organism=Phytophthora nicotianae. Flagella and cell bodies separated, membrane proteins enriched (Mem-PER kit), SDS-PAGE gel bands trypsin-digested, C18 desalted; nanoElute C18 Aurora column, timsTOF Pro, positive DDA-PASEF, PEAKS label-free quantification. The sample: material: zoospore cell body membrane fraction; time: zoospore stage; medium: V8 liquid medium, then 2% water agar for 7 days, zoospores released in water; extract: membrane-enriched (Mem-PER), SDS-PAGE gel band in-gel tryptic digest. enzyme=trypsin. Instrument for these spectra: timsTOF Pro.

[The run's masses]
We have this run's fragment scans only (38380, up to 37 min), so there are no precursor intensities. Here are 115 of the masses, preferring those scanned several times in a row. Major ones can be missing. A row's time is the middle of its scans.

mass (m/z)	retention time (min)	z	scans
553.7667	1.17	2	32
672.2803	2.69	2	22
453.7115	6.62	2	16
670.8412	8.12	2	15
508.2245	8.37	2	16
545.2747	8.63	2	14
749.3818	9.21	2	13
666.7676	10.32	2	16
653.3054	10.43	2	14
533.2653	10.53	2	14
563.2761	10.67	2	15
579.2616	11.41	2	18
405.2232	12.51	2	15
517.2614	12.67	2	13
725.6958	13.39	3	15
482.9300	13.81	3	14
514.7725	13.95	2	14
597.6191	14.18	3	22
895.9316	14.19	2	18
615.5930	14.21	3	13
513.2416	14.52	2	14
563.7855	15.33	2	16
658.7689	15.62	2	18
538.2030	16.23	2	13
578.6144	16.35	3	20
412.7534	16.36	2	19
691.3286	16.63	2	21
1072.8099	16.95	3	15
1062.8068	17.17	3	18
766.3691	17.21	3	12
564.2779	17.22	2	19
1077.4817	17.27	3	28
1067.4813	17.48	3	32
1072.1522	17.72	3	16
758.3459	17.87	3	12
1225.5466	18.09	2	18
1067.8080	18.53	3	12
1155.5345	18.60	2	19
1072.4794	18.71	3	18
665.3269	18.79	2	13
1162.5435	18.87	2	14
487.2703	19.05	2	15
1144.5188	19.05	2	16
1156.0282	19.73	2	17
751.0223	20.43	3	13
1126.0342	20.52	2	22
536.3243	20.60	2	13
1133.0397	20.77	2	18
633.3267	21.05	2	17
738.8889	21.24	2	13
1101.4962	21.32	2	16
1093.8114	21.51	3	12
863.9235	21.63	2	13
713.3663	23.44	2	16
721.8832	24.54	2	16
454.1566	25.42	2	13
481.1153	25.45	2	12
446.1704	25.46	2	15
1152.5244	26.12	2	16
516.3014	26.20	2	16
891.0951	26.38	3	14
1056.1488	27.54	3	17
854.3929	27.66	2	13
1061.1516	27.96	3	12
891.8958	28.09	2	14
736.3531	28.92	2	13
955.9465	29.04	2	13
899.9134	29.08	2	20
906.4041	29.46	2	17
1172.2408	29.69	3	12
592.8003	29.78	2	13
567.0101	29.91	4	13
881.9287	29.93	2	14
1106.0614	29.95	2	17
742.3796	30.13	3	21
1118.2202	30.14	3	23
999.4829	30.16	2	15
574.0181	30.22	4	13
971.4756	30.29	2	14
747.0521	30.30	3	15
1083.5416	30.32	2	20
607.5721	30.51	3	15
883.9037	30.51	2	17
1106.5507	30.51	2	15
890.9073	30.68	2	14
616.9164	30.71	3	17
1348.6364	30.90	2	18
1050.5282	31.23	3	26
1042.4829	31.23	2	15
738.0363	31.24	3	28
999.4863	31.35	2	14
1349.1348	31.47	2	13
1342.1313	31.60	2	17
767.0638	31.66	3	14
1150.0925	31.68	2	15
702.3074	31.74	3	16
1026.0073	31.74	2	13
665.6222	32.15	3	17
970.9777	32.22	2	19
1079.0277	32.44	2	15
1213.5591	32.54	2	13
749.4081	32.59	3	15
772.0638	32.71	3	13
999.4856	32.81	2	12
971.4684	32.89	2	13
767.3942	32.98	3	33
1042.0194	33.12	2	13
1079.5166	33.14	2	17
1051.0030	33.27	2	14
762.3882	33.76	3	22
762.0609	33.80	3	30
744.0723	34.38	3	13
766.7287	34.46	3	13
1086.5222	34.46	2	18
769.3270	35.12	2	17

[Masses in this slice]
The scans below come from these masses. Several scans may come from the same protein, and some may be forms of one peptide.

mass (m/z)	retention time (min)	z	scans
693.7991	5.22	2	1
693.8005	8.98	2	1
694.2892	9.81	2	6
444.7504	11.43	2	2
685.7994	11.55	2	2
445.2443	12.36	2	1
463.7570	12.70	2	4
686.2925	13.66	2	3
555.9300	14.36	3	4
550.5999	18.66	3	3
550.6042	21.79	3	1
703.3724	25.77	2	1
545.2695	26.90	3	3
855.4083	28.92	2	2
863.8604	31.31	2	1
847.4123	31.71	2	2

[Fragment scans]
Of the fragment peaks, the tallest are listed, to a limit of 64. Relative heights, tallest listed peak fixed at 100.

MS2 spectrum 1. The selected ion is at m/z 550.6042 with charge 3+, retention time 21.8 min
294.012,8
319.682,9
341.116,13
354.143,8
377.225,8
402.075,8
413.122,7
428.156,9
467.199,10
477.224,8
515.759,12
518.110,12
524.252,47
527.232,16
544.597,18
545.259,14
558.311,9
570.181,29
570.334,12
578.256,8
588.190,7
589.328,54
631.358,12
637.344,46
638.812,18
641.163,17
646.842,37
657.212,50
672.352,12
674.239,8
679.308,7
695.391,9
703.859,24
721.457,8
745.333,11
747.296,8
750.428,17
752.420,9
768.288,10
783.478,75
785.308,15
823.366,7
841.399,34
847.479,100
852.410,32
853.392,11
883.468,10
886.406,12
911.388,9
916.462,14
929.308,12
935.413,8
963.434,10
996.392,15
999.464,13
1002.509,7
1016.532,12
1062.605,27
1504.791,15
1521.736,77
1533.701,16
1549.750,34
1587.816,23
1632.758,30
Rank 1: QDNDDSKPLLM(+15.99)VMK [85%]; or QDNDDSKPLLMVM(+15.99)K [10%]
Source protein: Cation-transporting P-type ATPase N-terminal domain-containing protein (L916_05273, W2JFA5)
Assignments under the best match: y3 at 377.225, y4 at 524.252, y5 at 637.344, y6 at 750.428, y7 at 847.479, y9 at 1062.605, y10++ at 589.328, y11++ at 646.842, y12++ at 703.859, y13 at 1521.736, b5 at 588.190, y7-CH4SO at 783.478, b3-NH3 at 341.116, b5-H2O at 570.181, b6-H2O at 657.212, b7-H2O at 785.308, prec-H2O+++ at 544.597, internal-PLLM(+15.99)V at 570.334

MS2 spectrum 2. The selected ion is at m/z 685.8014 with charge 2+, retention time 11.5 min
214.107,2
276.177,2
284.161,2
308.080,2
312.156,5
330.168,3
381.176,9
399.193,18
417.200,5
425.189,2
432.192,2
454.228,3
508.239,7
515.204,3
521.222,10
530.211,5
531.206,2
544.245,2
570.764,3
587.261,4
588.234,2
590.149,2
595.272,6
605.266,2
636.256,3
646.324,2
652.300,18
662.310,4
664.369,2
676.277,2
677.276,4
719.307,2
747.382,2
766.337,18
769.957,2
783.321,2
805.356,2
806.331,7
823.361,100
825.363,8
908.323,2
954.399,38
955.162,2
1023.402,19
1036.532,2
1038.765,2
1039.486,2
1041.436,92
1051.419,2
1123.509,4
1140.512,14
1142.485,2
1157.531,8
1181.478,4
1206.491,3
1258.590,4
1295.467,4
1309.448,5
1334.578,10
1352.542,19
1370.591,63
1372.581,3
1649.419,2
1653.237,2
Rank 1: ETVSMGNGSTMEK [99%]
Source protein: Cation-transporting P-type ATPase N-terminal domain-containing protein (L916_05273, W2JFA5)
Assignments: y4 at 508.239, y5 at 595.272, y6 at 652.300, y7 at 766.337, y8 at 823.361, y9 at 954.399, y10 at 1041.436, y10++ at 521.222, y11 at 1140.512, y11++ at 570.764, b3 at 330.168, b4 at 417.200, b6 at 605.266, b7 at 719.307, y8-H2O at 805.356, y8-NH3 at 806.331, b3-H2O at 312.156, b4-H2O at 399.193, b6-H2O at 587.261, b12-H2O at 1206.491, prec-NH3++ at 677.276, prec at 1370.591

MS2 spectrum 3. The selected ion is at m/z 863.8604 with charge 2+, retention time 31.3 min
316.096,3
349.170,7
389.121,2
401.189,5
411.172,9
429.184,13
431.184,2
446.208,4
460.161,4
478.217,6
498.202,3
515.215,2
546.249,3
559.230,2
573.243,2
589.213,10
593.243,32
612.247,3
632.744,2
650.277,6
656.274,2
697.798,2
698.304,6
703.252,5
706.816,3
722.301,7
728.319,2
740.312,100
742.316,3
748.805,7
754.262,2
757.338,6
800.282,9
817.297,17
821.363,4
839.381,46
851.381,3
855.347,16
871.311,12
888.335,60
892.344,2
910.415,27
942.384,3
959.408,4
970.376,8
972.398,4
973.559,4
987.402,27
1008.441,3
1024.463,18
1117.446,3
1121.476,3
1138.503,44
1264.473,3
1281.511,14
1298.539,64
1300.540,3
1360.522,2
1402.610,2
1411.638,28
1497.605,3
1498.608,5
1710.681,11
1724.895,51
Rank 1: C(+39.99)ATLC(+57.02)NNAVFDEDSK [70%]
Source protein: Cation-transporting P-type ATPase N-terminal domain-containing protein (L916_05273, W2JFA5), if the peptide is right
Assignments: y3 at 349.170, y4 at 478.217, y5 at 593.243, y6 at 740.312, y7 at 839.381, y8 at 910.415, y9 at 1024.463, y10 at 1138.503, y11 at 1298.539, y12 at 1411.638, b3 at 316.096, b4 at 429.184, b5 at 589.213, b6 at 703.252, b7 at 817.297, b8 at 888.335, b9 at 987.402, y6-H2O at 722.301, y7-H2O at 821.363, y10-NH3 at 1121.476, y11-NH3 at 1281.511, y12-NH3++ at 697.798, b4-H2O at 411.172, b7-NH3 at 800.282, b8-NH3 at 871.311, b9-NH3 at 970.376, b10-NH3 at 1117.446, b12-H2O at 1360.522, a4 at 401.189, a9 at 959.408, prec-NH3++ at 855.347, internal-ATLC(+57.02) at 446.208, internal-C(+57.02)NNA at 460.161

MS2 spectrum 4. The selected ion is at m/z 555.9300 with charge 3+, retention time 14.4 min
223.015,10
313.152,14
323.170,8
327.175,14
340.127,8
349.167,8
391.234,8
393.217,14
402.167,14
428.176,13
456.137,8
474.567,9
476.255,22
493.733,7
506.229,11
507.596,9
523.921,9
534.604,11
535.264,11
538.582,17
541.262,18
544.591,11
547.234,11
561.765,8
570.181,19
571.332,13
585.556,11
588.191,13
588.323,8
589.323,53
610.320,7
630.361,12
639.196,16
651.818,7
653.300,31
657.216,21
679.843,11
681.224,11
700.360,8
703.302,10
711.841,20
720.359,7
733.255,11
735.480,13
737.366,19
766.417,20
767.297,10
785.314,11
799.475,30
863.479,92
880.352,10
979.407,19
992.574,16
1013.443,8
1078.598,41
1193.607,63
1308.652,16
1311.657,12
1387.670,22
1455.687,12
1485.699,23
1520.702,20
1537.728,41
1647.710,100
Relative to scan 1, this peptide measures about 15.98 Da heavier. Shared peaks include scan 1's b5. Shifted by that mass, divided by the ion's charge: scan 1's y6 to 766.417, y9 to 1078.598, y12++ to 711.841, y13 to 1537.728.
Rank 1: QDNDDSKPLLM(+15.99)VM(+15.99)K [99%]
Source protein: Cation-transporting P-type ATPase N-terminal domain-containing protein (L916_05273, W2JFA5)
Assignments: y3 at 393.217, y5++ at 327.175, y6 at 766.417, y7 at 863.479, y9 at 1078.598, y10 at 1193.607, y11 at 1308.652, y12++ at 711.841, y13 at 1537.728, b5 at 588.191, b7++ at 402.167, b9 at 1013.443, y4-CH4SO at 476.255, y7-CH4SO at 799.475, y10-H2O++ at 588.323, y13-NH3 at 1520.702, b3-H2O at 340.127, b4-NH3 at 456.137, b5-H2O at 570.181, b6-H2O at 657.216, b7-H2O at 785.314, b13-CH4SO at 1455.687

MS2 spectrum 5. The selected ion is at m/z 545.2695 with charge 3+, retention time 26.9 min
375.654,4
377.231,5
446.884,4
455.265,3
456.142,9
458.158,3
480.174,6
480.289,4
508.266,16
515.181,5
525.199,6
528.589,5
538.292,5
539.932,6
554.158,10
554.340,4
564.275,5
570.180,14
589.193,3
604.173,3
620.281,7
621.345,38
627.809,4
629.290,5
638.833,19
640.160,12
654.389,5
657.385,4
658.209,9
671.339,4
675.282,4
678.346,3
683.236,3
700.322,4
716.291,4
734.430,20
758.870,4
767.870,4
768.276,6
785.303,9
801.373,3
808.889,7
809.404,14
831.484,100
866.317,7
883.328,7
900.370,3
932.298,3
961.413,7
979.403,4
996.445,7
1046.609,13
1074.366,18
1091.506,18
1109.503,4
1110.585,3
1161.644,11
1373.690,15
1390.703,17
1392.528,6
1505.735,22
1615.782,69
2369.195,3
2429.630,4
Against scan 1, this peptide measures about 16.00 Da lighter. Shifted by that mass, divided by the ion's charge: that scan's y5 to 621.345, y6 to 734.430, y7 to 831.484, y9 to 1046.609, y11++ to 638.833.
Rank 1: QDNDDSKPLLMVMK [99%]
Source protein: Cation-transporting P-type ATPase N-terminal domain-containing protein (L916_05273, W2JFA5)
Assignments: y4 at 508.266, y5 at 621.345, y6 at 734.430, y7 at 831.484, y8++ at 480.289, y9 at 1046.609, y10 at 1161.644, y11++ at 638.833, y12 at 1390.703, y13 at 1505.735, b8 at 900.370, b11++ at 629.290, y12-NH3 at 1373.690, b4-NH3 at 456.142, b5-H2O at 570.180, b7-H2O at 785.303, b10-NH3 at 1109.503, b11-H2O++ at 620.281, internal-PLLM at 455.265, internal-PLLMV at 554.340

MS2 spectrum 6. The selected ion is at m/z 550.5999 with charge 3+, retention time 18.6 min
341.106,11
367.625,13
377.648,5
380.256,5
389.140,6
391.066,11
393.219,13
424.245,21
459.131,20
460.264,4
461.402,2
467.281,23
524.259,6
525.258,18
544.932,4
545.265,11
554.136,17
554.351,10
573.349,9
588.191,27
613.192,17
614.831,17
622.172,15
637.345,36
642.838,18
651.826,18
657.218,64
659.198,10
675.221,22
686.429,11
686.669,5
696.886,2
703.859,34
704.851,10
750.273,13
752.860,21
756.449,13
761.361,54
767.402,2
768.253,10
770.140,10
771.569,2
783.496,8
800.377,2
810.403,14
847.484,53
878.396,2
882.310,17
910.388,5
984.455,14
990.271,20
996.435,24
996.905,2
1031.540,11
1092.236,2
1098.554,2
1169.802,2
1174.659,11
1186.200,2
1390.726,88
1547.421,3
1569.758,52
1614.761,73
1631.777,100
Same precursor as scan 1, but 3 min earlier. A modification may sit on another residue here, which would move the fragments between the two sites. Shared peaks include that scan's b5, y4, y5, y7 and y12++.
Rank 1: QDNDDSKPLLMVM(+15.99)K [98%]
Source protein: Cation-transporting P-type ATPase N-terminal domain-containing protein (L916_05273, W2JFA5)
Assignments: y3 at 393.219, y4 at 524.259, y5 at 637.345, y7 at 847.484, y7++ at 424.245, y12++ at 703.859, b5 at 588.191, b6 at 675.221, y4-CH4SO at 460.264, y5-CH4SO at 573.349, y6-CH4SO at 686.429, y13-NH3++ at 752.860, b6-H2O at 657.218, b9-NH3 at 996.435, prec-NH3+++ at 544.932

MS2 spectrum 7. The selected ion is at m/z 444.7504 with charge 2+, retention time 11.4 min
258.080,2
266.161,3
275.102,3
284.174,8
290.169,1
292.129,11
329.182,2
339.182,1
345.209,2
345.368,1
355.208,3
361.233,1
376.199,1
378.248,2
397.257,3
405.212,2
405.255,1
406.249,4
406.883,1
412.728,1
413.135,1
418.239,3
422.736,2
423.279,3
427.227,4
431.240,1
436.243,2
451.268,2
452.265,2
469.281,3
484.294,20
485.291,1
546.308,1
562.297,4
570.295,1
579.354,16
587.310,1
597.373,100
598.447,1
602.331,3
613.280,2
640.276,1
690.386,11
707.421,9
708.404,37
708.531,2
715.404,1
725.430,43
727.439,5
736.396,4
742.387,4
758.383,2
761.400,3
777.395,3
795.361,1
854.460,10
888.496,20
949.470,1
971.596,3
Rank 1: YQLSLHK [90%]; or YQLSIHK [5%]
Source protein: Cation-transporting P-type ATPase N-terminal domain-containing protein (L916_05273, W2JFA5)
Assignments under the best match: y2 at 284.174, y3 at 397.257, y4 at 484.294, y5 at 597.373, y6 at 725.430, b2 at 292.129, b3 at 405.212, b6 at 742.387, y2-H2O at 266.161, y5-H2O at 579.354, y6-H2O at 707.421, y6-NH3 at 708.404, b2-NH3 at 275.102, b5-H2O at 587.310, prec-NH3++ at 436.243, prec at 888.496, internal-QLS at 329.182, internal-LSLH at 451.268

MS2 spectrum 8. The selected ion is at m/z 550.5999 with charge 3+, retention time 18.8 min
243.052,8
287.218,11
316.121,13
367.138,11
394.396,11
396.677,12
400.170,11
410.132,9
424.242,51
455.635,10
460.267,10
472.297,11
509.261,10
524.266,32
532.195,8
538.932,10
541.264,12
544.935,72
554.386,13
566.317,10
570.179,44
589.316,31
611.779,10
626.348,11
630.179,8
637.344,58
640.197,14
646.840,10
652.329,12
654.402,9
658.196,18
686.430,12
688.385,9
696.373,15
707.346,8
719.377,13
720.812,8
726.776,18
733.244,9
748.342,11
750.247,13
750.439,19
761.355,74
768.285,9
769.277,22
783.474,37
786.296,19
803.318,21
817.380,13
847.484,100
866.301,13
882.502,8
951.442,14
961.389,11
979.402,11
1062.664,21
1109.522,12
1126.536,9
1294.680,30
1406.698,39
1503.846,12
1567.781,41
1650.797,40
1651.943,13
Same precursor as scan 6 and at about the same time. The peaks in common include that scan's y4, y5, y7 and y7++.
Rank 1: QDNDDSKPLLMVM(+15.99)K [55%]; or QDNDDSKPLLM(+15.99)VMK [40%]
Source protein: Cation-transporting P-type ATPase N-terminal domain-containing protein (L916_05273, W2JFA5)
Assignments under the best match: y4 at 524.266, y5 at 637.344, y6 at 750.439, y7 at 847.484, y7++ at 424.242, y10++ at 589.316, y11++ at 646.840, y12 at 1406.698, y13++ at 761.355, b7 at 803.318, b10 at 1126.536, y6-CH4SO at 686.430, b5-H2O at 570.179, b6-NH3 at 658.196, b7-NH3 at 786.296, b10-NH3 at 1109.522, prec-NH3+++ at 544.935

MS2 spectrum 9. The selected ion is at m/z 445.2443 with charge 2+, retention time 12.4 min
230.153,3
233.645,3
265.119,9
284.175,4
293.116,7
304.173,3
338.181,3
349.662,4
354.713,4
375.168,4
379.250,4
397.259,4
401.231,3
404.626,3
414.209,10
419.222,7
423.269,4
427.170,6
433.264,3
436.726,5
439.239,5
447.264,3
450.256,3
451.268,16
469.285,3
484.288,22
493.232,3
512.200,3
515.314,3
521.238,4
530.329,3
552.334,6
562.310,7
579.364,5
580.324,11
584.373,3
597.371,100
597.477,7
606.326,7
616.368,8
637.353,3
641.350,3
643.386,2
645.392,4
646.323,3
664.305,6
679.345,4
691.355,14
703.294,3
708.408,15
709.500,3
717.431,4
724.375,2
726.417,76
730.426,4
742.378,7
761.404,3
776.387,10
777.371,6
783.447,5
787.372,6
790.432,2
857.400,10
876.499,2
Against scan 7, this peptide measures about 0.99 Da heavier. Shared peaks include that scan's y2, y3, y4 and y5. Shifted by that mass: scan 7's b2 to 293.116, y6 to 726.417.
Rank 1: YQ(+0.98)LSLHK [95%]
Source protein: Cation-transporting P-type ATPase N-terminal domain-containing protein (L916_05273, W2JFA5)
Assignments: y2 at 284.175, y3 at 397.259, y4 at 484.288, y5 at 597.371, y6 at 726.417, b2 at 293.116, b4 at 493.232, b5 at 606.326, y3-H2O at 379.250, y4-H2O++ at 233.645, y5-H2O at 579.364, y6-H2O at 708.408, y6-H2O++ at 354.713, a2 at 265.119, prec-NH3++ at 436.726, internal-LSLH at 451.268

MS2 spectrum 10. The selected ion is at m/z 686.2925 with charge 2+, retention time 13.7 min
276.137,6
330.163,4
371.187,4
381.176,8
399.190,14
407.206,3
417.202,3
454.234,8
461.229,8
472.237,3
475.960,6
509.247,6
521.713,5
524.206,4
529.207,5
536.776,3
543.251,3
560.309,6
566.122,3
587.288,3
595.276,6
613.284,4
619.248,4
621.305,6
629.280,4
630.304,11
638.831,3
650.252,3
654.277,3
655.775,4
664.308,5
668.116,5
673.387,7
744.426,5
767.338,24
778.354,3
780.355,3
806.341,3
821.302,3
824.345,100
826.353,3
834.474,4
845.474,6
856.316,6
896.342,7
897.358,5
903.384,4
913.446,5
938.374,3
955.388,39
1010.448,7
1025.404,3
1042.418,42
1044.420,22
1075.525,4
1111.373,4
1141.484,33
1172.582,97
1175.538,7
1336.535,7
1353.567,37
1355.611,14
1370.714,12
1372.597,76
Relative to scan 2, the neutral mass is about 0.98 Da heavier. Recurring here: that scan's b3, b4 and y5. Shifted by that mass, divided by the ion's charge: scan 2's y8 to 824.345, y9 to 955.388, y10 to 1042.418, y10++ to 521.713, y11 to 1141.484.
Rank 1: ETVSMGN(+0.98)GSTMEK [98%]
Source protein: Cation-transporting P-type ATPase N-terminal domain-containing protein (L916_05273, W2JFA5)
Assignments: y5 at 595.276, y8 at 824.345, y9 at 955.388, y10 at 1042.418, y10++ at 521.713, y11 at 1141.484, b3 at 330.163, b4 at 417.202, y8-H2O at 806.341, b4-H2O at 399.190

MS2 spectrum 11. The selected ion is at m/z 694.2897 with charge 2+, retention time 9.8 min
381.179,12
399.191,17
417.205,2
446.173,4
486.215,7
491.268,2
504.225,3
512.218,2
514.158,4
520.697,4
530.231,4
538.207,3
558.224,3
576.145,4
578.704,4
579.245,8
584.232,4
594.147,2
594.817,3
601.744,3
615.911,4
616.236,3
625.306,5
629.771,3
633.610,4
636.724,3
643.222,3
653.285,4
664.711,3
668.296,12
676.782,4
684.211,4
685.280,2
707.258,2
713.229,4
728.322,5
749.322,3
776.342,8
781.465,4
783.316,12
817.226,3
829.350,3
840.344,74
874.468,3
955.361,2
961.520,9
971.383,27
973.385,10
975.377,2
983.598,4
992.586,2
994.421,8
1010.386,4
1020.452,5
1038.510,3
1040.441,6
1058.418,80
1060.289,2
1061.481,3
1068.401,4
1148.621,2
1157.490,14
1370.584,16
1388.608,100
Compared with scan 10, this peptide measures about 15.99 Da heavier. Recurring here: that scan's b4. Shifted by that mass: that scan's y8 to 840.344, y9 to 971.383, y10 to 1058.418, y11 to 1157.490.
Rank 1: ETVSMGN(+0.98)GSTM(+15.99)EK [99%]
Source protein: Cation-transporting P-type ATPase N-terminal domain-containing protein (L916_05273, W2JFA5)
Assignments: y6 at 668.296, y7 at 783.316, y8 at 840.344, y9 at 971.383, y10 at 1058.418, y11 at 1157.490, y11++ at 579.245, y12++ at 629.771, b4 at 417.205, y8-CH4SO at 776.342, y10-CH4SO at 994.421, b4-H2O at 399.191, b5-H2O at 530.231, prec-H2O++ at 685.280

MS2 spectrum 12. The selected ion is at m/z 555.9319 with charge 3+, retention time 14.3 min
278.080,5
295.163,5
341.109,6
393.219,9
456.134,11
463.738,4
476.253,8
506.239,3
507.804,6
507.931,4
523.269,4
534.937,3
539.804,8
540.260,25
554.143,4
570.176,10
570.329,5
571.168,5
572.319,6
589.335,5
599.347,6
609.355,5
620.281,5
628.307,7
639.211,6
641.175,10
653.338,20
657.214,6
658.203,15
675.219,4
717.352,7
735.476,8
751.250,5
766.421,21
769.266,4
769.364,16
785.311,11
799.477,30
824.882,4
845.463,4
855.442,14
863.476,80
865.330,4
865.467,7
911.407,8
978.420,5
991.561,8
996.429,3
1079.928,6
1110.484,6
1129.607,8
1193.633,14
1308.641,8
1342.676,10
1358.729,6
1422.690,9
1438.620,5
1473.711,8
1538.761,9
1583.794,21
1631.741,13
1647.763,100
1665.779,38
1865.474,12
Same precursor as scan 4 and at about the same time. The peaks in common include scan 4's y3, y6, y7, y10 and y11.
Rank 1: QDNDDSKPLLM(+15.99)VM(+15.99)K [99%]
Source protein: Cation-transporting P-type ATPase N-terminal domain-containing protein (L916_05273, W2JFA5)
Assignments: y3 at 393.219, y4 at 540.260, y5 at 653.338, y6 at 766.421, y7 at 863.476, y8 at 991.561, y9++ at 539.804, y10 at 1193.633, y11 at 1308.641, y12 at 1422.690, y13++ at 769.364, b6 at 675.219, y4-CH4SO at 476.253, y5-CH4SO at 589.335, y7-CH4SO at 799.477, y9-CH4SO++ at 507.804, b3-NH3 at 341.109, b4-NH3 at 456.134, b5-H2O at 570.176, b5-NH3 at 571.168, b6-H2O at 657.214, b6-NH3 at 658.203, b7-H2O at 785.311, b9-NH3 at 996.429, prec at 1665.779, internal-PLLM(+15.99)V at 570.329

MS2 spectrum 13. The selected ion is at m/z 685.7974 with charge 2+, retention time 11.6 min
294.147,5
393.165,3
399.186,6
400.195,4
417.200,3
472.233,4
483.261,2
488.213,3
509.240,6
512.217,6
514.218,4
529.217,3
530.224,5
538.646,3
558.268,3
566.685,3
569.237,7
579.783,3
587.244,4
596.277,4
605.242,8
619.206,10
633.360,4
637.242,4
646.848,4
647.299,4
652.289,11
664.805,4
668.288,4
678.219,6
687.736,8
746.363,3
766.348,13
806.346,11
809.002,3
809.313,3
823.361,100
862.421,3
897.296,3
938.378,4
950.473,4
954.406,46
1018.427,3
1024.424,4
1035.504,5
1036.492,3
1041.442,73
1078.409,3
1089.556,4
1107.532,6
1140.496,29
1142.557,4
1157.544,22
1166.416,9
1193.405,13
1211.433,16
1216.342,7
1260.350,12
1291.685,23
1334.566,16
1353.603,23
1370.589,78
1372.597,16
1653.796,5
The same precursor as scan 2 and at about the same time. Shared peaks include that scan's b4, y6, y7, y8, y9, y10 and y11.
Rank 1: ETVSMGNGSTMEK [99%]
Source protein: Cation-transporting P-type ATPase N-terminal domain-containing protein (L916_05273, W2JFA5)
Assignments: y6 at 652.289, y7 at 766.348, y8 at 823.361, y9 at 954.406, y10 at 1041.442, y11 at 1140.496, b4 at 417.200, y8-NH3 at 806.346, y10-NH3 at 1024.424, y10-H2O++ at 512.217, b4-H2O at 399.186, b5-H2O at 530.224, b6-H2O at 587.244, b11-NH3 at 1078.409

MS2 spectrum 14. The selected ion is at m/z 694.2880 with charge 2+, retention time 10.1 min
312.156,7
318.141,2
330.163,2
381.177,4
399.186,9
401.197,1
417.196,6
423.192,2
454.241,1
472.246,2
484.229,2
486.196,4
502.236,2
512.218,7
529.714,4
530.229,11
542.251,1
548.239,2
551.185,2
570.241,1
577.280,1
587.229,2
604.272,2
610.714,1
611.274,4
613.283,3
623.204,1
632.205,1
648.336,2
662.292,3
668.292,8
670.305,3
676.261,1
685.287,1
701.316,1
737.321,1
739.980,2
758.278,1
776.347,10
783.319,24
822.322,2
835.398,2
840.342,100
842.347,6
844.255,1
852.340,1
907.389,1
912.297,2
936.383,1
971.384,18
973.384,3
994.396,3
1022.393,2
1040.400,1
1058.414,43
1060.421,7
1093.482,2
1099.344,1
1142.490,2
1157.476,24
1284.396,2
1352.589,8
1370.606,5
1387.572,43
Same precursor as scan 11 and at about the same time. The peaks in common include scan 11's b4, y6, y7, y8, y9, y10 and y11.
Rank 1: ETVSMGN(+0.98)GSTM(+15.99)EK [99%]
Source protein: Cation-transporting P-type ATPase N-terminal domain-containing protein (L916_05273, W2JFA5)
Assignments: y3 at 423.192, y5 at 611.274, y6 at 668.292, y7 at 783.319, y8 at 840.342, y9 at 971.384, y9++ at 486.196, y10 at 1058.414, y10++ at 529.714, y11 at 1157.476, b3 at 330.163, b4 at 417.196, b5 at 548.239, y8-CH4SO at 776.347, y8-H2O at 822.322, y9-CH4SO at 907.389, y10-H2O at 1040.400, y11-CH4SO at 1093.482, y11-H2O++ at 570.241, b3-H2O at 312.156, b4-H2O at 399.186, b5-H2O at 530.229, prec-CH4SO++ at 662.292, prec-H2O++ at 685.287, prec at 1387.572

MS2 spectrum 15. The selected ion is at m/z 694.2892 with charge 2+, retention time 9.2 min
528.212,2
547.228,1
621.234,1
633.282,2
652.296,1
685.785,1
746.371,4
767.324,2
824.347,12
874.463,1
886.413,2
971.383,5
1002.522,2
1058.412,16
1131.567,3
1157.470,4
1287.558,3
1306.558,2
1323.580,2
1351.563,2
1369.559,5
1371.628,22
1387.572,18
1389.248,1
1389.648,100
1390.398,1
Same precursor as scan 11. A modification may sit on another residue here, which would move the fragments between the two sites. Shared peaks include scan 11's y9, y10 and y11.
Rank 1: ETVSM(+15.99)GN(+0.98)GSTMEK [98%]
Source protein: Cation-transporting P-type ATPase N-terminal domain-containing protein (L916_05273, W2JFA5)
Assignments: y6 at 652.296, y7 at 767.324, y8 at 824.347, y9 at 971.383, y10 at 1058.412, y11 at 1157.470, prec at 1387.572

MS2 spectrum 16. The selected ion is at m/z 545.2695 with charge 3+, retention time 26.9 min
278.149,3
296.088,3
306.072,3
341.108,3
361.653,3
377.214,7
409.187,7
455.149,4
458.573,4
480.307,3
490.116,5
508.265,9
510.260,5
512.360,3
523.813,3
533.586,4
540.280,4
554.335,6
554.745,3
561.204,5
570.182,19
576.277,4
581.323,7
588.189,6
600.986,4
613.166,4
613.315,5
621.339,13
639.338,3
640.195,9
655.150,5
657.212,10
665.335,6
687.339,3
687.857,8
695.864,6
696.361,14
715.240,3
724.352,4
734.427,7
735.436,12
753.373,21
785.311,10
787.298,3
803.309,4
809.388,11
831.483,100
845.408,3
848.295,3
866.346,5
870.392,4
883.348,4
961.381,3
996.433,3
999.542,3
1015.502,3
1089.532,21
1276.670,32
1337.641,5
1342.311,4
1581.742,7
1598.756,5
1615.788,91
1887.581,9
Same precursor as scan 5 and at about the same time. Recurring here: that scan's y4, y5, y6 and y7.
Rank 1: QDNDDSKPLLMVMK [99%]
Source protein: Cation-transporting P-type ATPase N-terminal domain-containing protein (L916_05273, W2JFA5)
Assignments: y2 at 278.149, y4 at 508.265, y5 at 621.339, y6 at 734.427, y7 at 831.483, y9++ at 523.813, y10++ at 581.323, y11 at 1276.670, y12++ at 695.864, y13++ at 753.373, b5 at 588.189, b7 at 803.309, y12-NH3++ at 687.339, b3-NH3 at 341.108, b4-H2O at 455.149, b5-H2O at 570.182, b6-H2O at 657.212, b7-H2O at 785.311, b8-NH3 at 883.348, b9-NH3 at 996.433, internal-PLLMV at 554.335

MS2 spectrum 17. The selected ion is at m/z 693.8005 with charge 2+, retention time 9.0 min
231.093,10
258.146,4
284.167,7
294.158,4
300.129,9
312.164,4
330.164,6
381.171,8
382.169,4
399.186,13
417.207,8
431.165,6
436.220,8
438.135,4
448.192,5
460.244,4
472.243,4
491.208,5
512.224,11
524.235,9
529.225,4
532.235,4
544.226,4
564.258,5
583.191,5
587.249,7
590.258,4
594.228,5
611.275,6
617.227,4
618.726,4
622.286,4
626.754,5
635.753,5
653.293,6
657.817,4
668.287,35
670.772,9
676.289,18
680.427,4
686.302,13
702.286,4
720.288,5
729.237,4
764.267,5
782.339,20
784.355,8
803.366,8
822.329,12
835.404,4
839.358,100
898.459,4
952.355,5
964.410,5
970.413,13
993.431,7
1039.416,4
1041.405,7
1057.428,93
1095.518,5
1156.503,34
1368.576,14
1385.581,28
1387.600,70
Relative to scan 14, this peptide measures about 0.97 Da lighter. Shared peaks include scan 14's b3, y5 and y6. Shifted by that mass, divided by the ion's charge: that scan's y7 to 782.339, y8 to 839.358, y9 to 970.413, y10 to 1057.428, y10++ to 529.225.
Rank 1: ETVSMGNGSTM(+15.99)EK [99%]
Source protein: Cation-transporting P-type ATPase N-terminal domain-containing protein (L916_05273, W2JFA5)
Assignments: y4 at 524.235, y5 at 611.275, y6 at 668.287, y7 at 782.339, y8 at 839.358, y9 at 970.413, y10 at 1057.428, y10++ at 529.225, y11 at 1156.503, b2 at 231.093, b3 at 330.164, b10 at 964.410, y2-H2O at 258.146, y4-CH4SO at 460.244, y8-NH3 at 822.329, y10-CH4SO at 993.431, y10-H2O at 1039.416, b4-H2O at 399.186, b6-H2O at 587.249, b7-NH3 at 702.286

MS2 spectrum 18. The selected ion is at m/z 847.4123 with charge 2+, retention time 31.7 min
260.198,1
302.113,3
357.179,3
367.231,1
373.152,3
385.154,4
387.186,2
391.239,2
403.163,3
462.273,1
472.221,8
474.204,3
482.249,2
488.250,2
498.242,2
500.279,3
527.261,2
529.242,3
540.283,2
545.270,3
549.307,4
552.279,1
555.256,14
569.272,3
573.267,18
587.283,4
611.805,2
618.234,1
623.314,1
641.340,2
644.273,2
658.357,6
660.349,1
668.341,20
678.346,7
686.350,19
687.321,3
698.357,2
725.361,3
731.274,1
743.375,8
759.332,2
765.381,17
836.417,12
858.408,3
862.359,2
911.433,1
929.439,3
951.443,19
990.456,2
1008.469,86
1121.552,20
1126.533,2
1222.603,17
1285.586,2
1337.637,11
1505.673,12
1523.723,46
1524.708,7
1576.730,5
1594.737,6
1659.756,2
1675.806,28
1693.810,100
Rank 1: VAWDTIGDASESAMIK [99%]
Source protein: Cation-transporting P-type ATPase N-terminal domain-containing protein (L916_05273, W2JFA5)
Assignments: y2 at 260.198, y3 at 391.239, y4 at 462.273, y5 at 549.307, y6 at 678.346, y7 at 765.381, y8 at 836.417, y9 at 951.443, y10 at 1008.469, y11 at 1121.552, y12 at 1222.603, y12++ at 611.805, y13 at 1337.637, y14 at 1523.723, y15 at 1594.737, b4 at 472.221, b5 at 573.267, b6 at 686.350, b7 at 743.375, b8 at 858.408, b9 at 929.439, y6-H2O at 660.349, y10-H2O at 990.456, y11-H2O++ at 552.279, y15-H2O at 1576.730, b5-H2O at 555.256, b6-H2O at 668.341, b7-H2O at 725.361, b9-H2O at 911.433, b13-H2O at 1285.586, a5 at 545.270, a6 at 658.357, prec at 1693.810, internal-WD at 302.113, internal-IGDA at 357.179, internal-AWD at 373.152, internal-WDT-H2O at 385.154, internal-DTIG at 387.186, internal-WDT at 403.163

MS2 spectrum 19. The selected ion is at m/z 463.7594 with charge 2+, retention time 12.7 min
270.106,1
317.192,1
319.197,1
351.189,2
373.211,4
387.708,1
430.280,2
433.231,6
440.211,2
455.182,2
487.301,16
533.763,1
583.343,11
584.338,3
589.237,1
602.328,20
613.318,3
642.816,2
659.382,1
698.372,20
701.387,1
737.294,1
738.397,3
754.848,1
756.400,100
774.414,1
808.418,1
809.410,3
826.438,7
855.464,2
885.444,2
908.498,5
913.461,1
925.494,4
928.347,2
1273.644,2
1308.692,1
Rank 1: AVGPDGLAAR [99%]
Source protein: Cation-transporting P-type ATPase N-terminal domain-containing protein (L916_05273, W2JFA5)
Assignments: y3 at 317.192, y4 at 430.280, y5 at 487.301, y6 at 602.328, y8 at 756.400, y9 at 855.464, b5 at 440.211, y8-H2O at 738.397, internal-GPD at 270.106

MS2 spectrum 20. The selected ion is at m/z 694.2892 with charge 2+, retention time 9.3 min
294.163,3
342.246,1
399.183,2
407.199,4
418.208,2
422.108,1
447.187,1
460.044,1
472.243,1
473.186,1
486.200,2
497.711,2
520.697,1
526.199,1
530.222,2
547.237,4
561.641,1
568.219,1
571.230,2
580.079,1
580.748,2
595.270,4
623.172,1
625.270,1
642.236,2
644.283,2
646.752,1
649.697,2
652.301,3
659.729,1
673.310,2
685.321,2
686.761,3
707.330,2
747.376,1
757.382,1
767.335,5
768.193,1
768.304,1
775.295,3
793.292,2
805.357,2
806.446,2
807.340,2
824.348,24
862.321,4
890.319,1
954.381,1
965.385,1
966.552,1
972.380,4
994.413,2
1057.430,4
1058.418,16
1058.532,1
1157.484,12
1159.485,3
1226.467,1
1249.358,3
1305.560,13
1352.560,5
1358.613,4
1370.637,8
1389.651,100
The same precursor as scan 15 and at about the same time. Shared peaks include scan 15's y6, y7, y8, y10 and y11.
Rank 1: ETVSM(+15.99)GN(+0.98)GSTMEK [99%]
Source protein: Cation-transporting P-type ATPase N-terminal domain-containing protein (L916_05273, W2JFA5)
Assignments: y3 at 407.199, y5 at 595.270, y6 at 652.301, y7 at 767.335, y8 at 824.348, y9++ at 486.200, y10 at 1058.418, y11 at 1157.484, b8 at 793.292, y10-CH4SO at 994.413, y10-H2O++ at 520.697, b4-H2O at 399.183, b8-H2O at 775.295, b9-H2O at 862.321

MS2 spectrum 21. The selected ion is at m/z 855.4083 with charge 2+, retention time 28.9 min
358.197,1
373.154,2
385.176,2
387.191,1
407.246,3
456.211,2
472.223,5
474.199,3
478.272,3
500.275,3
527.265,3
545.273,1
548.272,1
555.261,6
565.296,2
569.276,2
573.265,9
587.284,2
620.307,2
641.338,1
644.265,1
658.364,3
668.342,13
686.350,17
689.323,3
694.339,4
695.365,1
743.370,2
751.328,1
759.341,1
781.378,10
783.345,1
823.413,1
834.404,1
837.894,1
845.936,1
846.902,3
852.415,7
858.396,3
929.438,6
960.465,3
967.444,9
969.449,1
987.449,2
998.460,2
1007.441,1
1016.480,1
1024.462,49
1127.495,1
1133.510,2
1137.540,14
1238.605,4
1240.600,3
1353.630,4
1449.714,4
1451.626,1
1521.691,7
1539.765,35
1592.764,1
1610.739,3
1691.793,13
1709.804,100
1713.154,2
Relative to scan 18, this peptide measures about 15.99 Da heavier. Shared peaks include that scan's b4, b5, b6, b7, b8 and b9. Moved by the same mass: scan 18's y4 to 478.272, y5 to 565.296, y6 to 694.339, y7 to 781.378, y8 to 852.415.
Rank 1: VAWDTIGDASESAM(+15.99)IK [99%]
Source protein: Cation-transporting P-type ATPase N-terminal domain-containing protein (L916_05273, W2JFA5)
Assignments: y4 at 478.272, y5 at 565.296, y6 at 694.339, y7 at 781.378, y8 at 852.415, y9 at 967.444, y10 at 1024.462, y11 at 1137.540, y11++ at 569.276, y12 at 1238.605, y13 at 1353.630, y15 at 1610.739, b4 at 472.223, b5 at 573.265, b6 at 686.350, b7 at 743.370, b8 at 858.396, b9 at 929.438, b10 at 1016.480, y5-NH3 at 548.272, y8-H2O at 834.404, y10-CH4SO at 960.465, y10-NH3 at 1007.441, y14-H2O at 1521.691, b5-H2O at 555.261, b6-H2O at 668.342, b10-H2O at 998.460, b11-H2O at 1127.495, a5 at 545.273, prec-CH4SO++ at 823.413, prec-NH3++ at 846.902, prec at 1709.804, internal-AWD at 373.154, internal-DTIG at 387.191, internal-AWDT at 474.199

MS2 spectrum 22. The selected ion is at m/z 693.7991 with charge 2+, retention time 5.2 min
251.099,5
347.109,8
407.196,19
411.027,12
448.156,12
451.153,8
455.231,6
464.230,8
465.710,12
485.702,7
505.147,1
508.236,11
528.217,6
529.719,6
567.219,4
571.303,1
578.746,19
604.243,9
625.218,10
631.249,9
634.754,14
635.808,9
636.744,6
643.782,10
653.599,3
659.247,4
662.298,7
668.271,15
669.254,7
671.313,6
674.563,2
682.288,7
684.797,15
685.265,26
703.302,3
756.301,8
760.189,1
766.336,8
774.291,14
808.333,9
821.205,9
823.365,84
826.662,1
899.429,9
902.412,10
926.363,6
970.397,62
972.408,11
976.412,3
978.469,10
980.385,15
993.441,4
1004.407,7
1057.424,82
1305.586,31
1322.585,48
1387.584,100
Relative to scan 14, the neutral mass is about 0.98 Da lighter. Moved by the same mass, divided by the ion's charge: scan 14's y9 to 970.397, y9++ to 485.702, y10 to 1057.424.
Rank 1: ETVSM(+15.99)GNGSTMEK [99%]
Source protein: Cation-transporting P-type ATPase N-terminal domain-containing protein (L916_05273, W2JFA5)
Assignments: y3 at 407.196, y4 at 508.236, y7 at 766.336, y8 at 823.365, y9 at 970.397, y9++ at 485.702, y10 at 1057.424, y11++ at 578.746, b10 at 980.385, prec-H2O++ at 684.797

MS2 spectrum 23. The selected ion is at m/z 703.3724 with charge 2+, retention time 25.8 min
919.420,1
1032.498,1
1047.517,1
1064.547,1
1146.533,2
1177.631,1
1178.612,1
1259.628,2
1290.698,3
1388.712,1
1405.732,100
Rank 1: DIIEFREENLK [90%]
Source protein: Cation-transporting P-type ATPase N-terminal domain-containing protein (L916_05273, W2JFA5)
Assignments: y8 at 1064.547, y9 at 1177.631, y10 at 1290.698, b8 at 1032.498, b9 at 1146.533, b10 at 1259.628, y8-NH3 at 1047.517, prec at 1405.732

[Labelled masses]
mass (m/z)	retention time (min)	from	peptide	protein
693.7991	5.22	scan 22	ETVSM(+15.99)GNGSTMEK	Cation-transporting P-type ATPase N-terminal domain-containing protein (W2JFA5)
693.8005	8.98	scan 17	ETVSMGNGSTM(+15.99)EK	Cation-transporting P-type ATPase N-terminal domain-containing protein (W2JFA5)
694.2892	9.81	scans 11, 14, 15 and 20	ETVSMGN(+0.98)GSTM(+15.99)EK	Cation-transporting P-type ATPase N-terminal domain-containing protein (W2JFA5)
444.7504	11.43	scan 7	YQLSLHK	Cation-transporting P-type ATPase N-terminal domain-containing protein (W2JFA5)
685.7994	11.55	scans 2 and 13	ETVSMGNGSTMEK	Cation-transporting P-type ATPase N-terminal domain-containing protein (W2JFA5)
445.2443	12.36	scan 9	YQ(+0.98)LSLHK	Cation-transporting P-type ATPase N-terminal domain-containing protein (W2JFA5)
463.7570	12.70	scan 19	AVGPDGLAAR	Cation-transporting P-type ATPase N-terminal domain-containing protein (W2JFA5)
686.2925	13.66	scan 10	ETVSMGN(+0.98)GSTMEK	Cation-transporting P-type ATPase N-terminal domain-containing protein (W2JFA5)
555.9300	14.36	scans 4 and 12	QDNDDSKPLLM(+15.99)VM(+15.99)K	Cation-transporting P-type ATPase N-terminal domain-containing protein (W2JFA5)
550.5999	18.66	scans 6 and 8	QDNDDSKPLLMVM(+15.99)K	Cation-transporting P-type ATPase N-terminal domain-containing protein (W2JFA5)
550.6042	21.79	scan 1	QDNDDSKPLLM(+15.99)VMK (site uncertain)	Cation-transporting P-type ATPase N-terminal domain-containing protein (W2JFA5)
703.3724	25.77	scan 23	DIIEFREENLK	Cation-transporting P-type ATPase N-terminal domain-containing protein (W2JFA5)
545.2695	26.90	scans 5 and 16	QDNDDSKPLLMVMK	Cation-transporting P-type ATPase N-terminal domain-containing protein (W2JFA5)
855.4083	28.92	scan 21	VAWDTIGDASESAM(+15.99)IK	Cation-transporting P-type ATPase N-terminal domain-containing protein (W2JFA5)
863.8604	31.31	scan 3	C(+39.99)ATLC(+57.02)NNAVFDEDSK (uncertain)	Cation-transporting P-type ATPase N-terminal domain-containing protein (W2JFA5), if the peptide is right
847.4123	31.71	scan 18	VAWDTIGDASESAMIK	Cation-transporting P-type ATPase N-terminal domain-containing protein (W2JFA5)

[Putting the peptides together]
- Scans 1, 2, 4, 5, 6, 7, 8, 9, 10, 11, 12, 13, 14, 15, 16, 17, 18, 19, 20, 21, 22 and 23: 6 peptides of Cation-transporting P-type ATPase N-terminal domain-containing protein (L916_05273, W2JFA5). These scans cover residues 447-456, 464-492, 499-509 and 521-541 of its 1343 residues. Scan 3 may belong here too.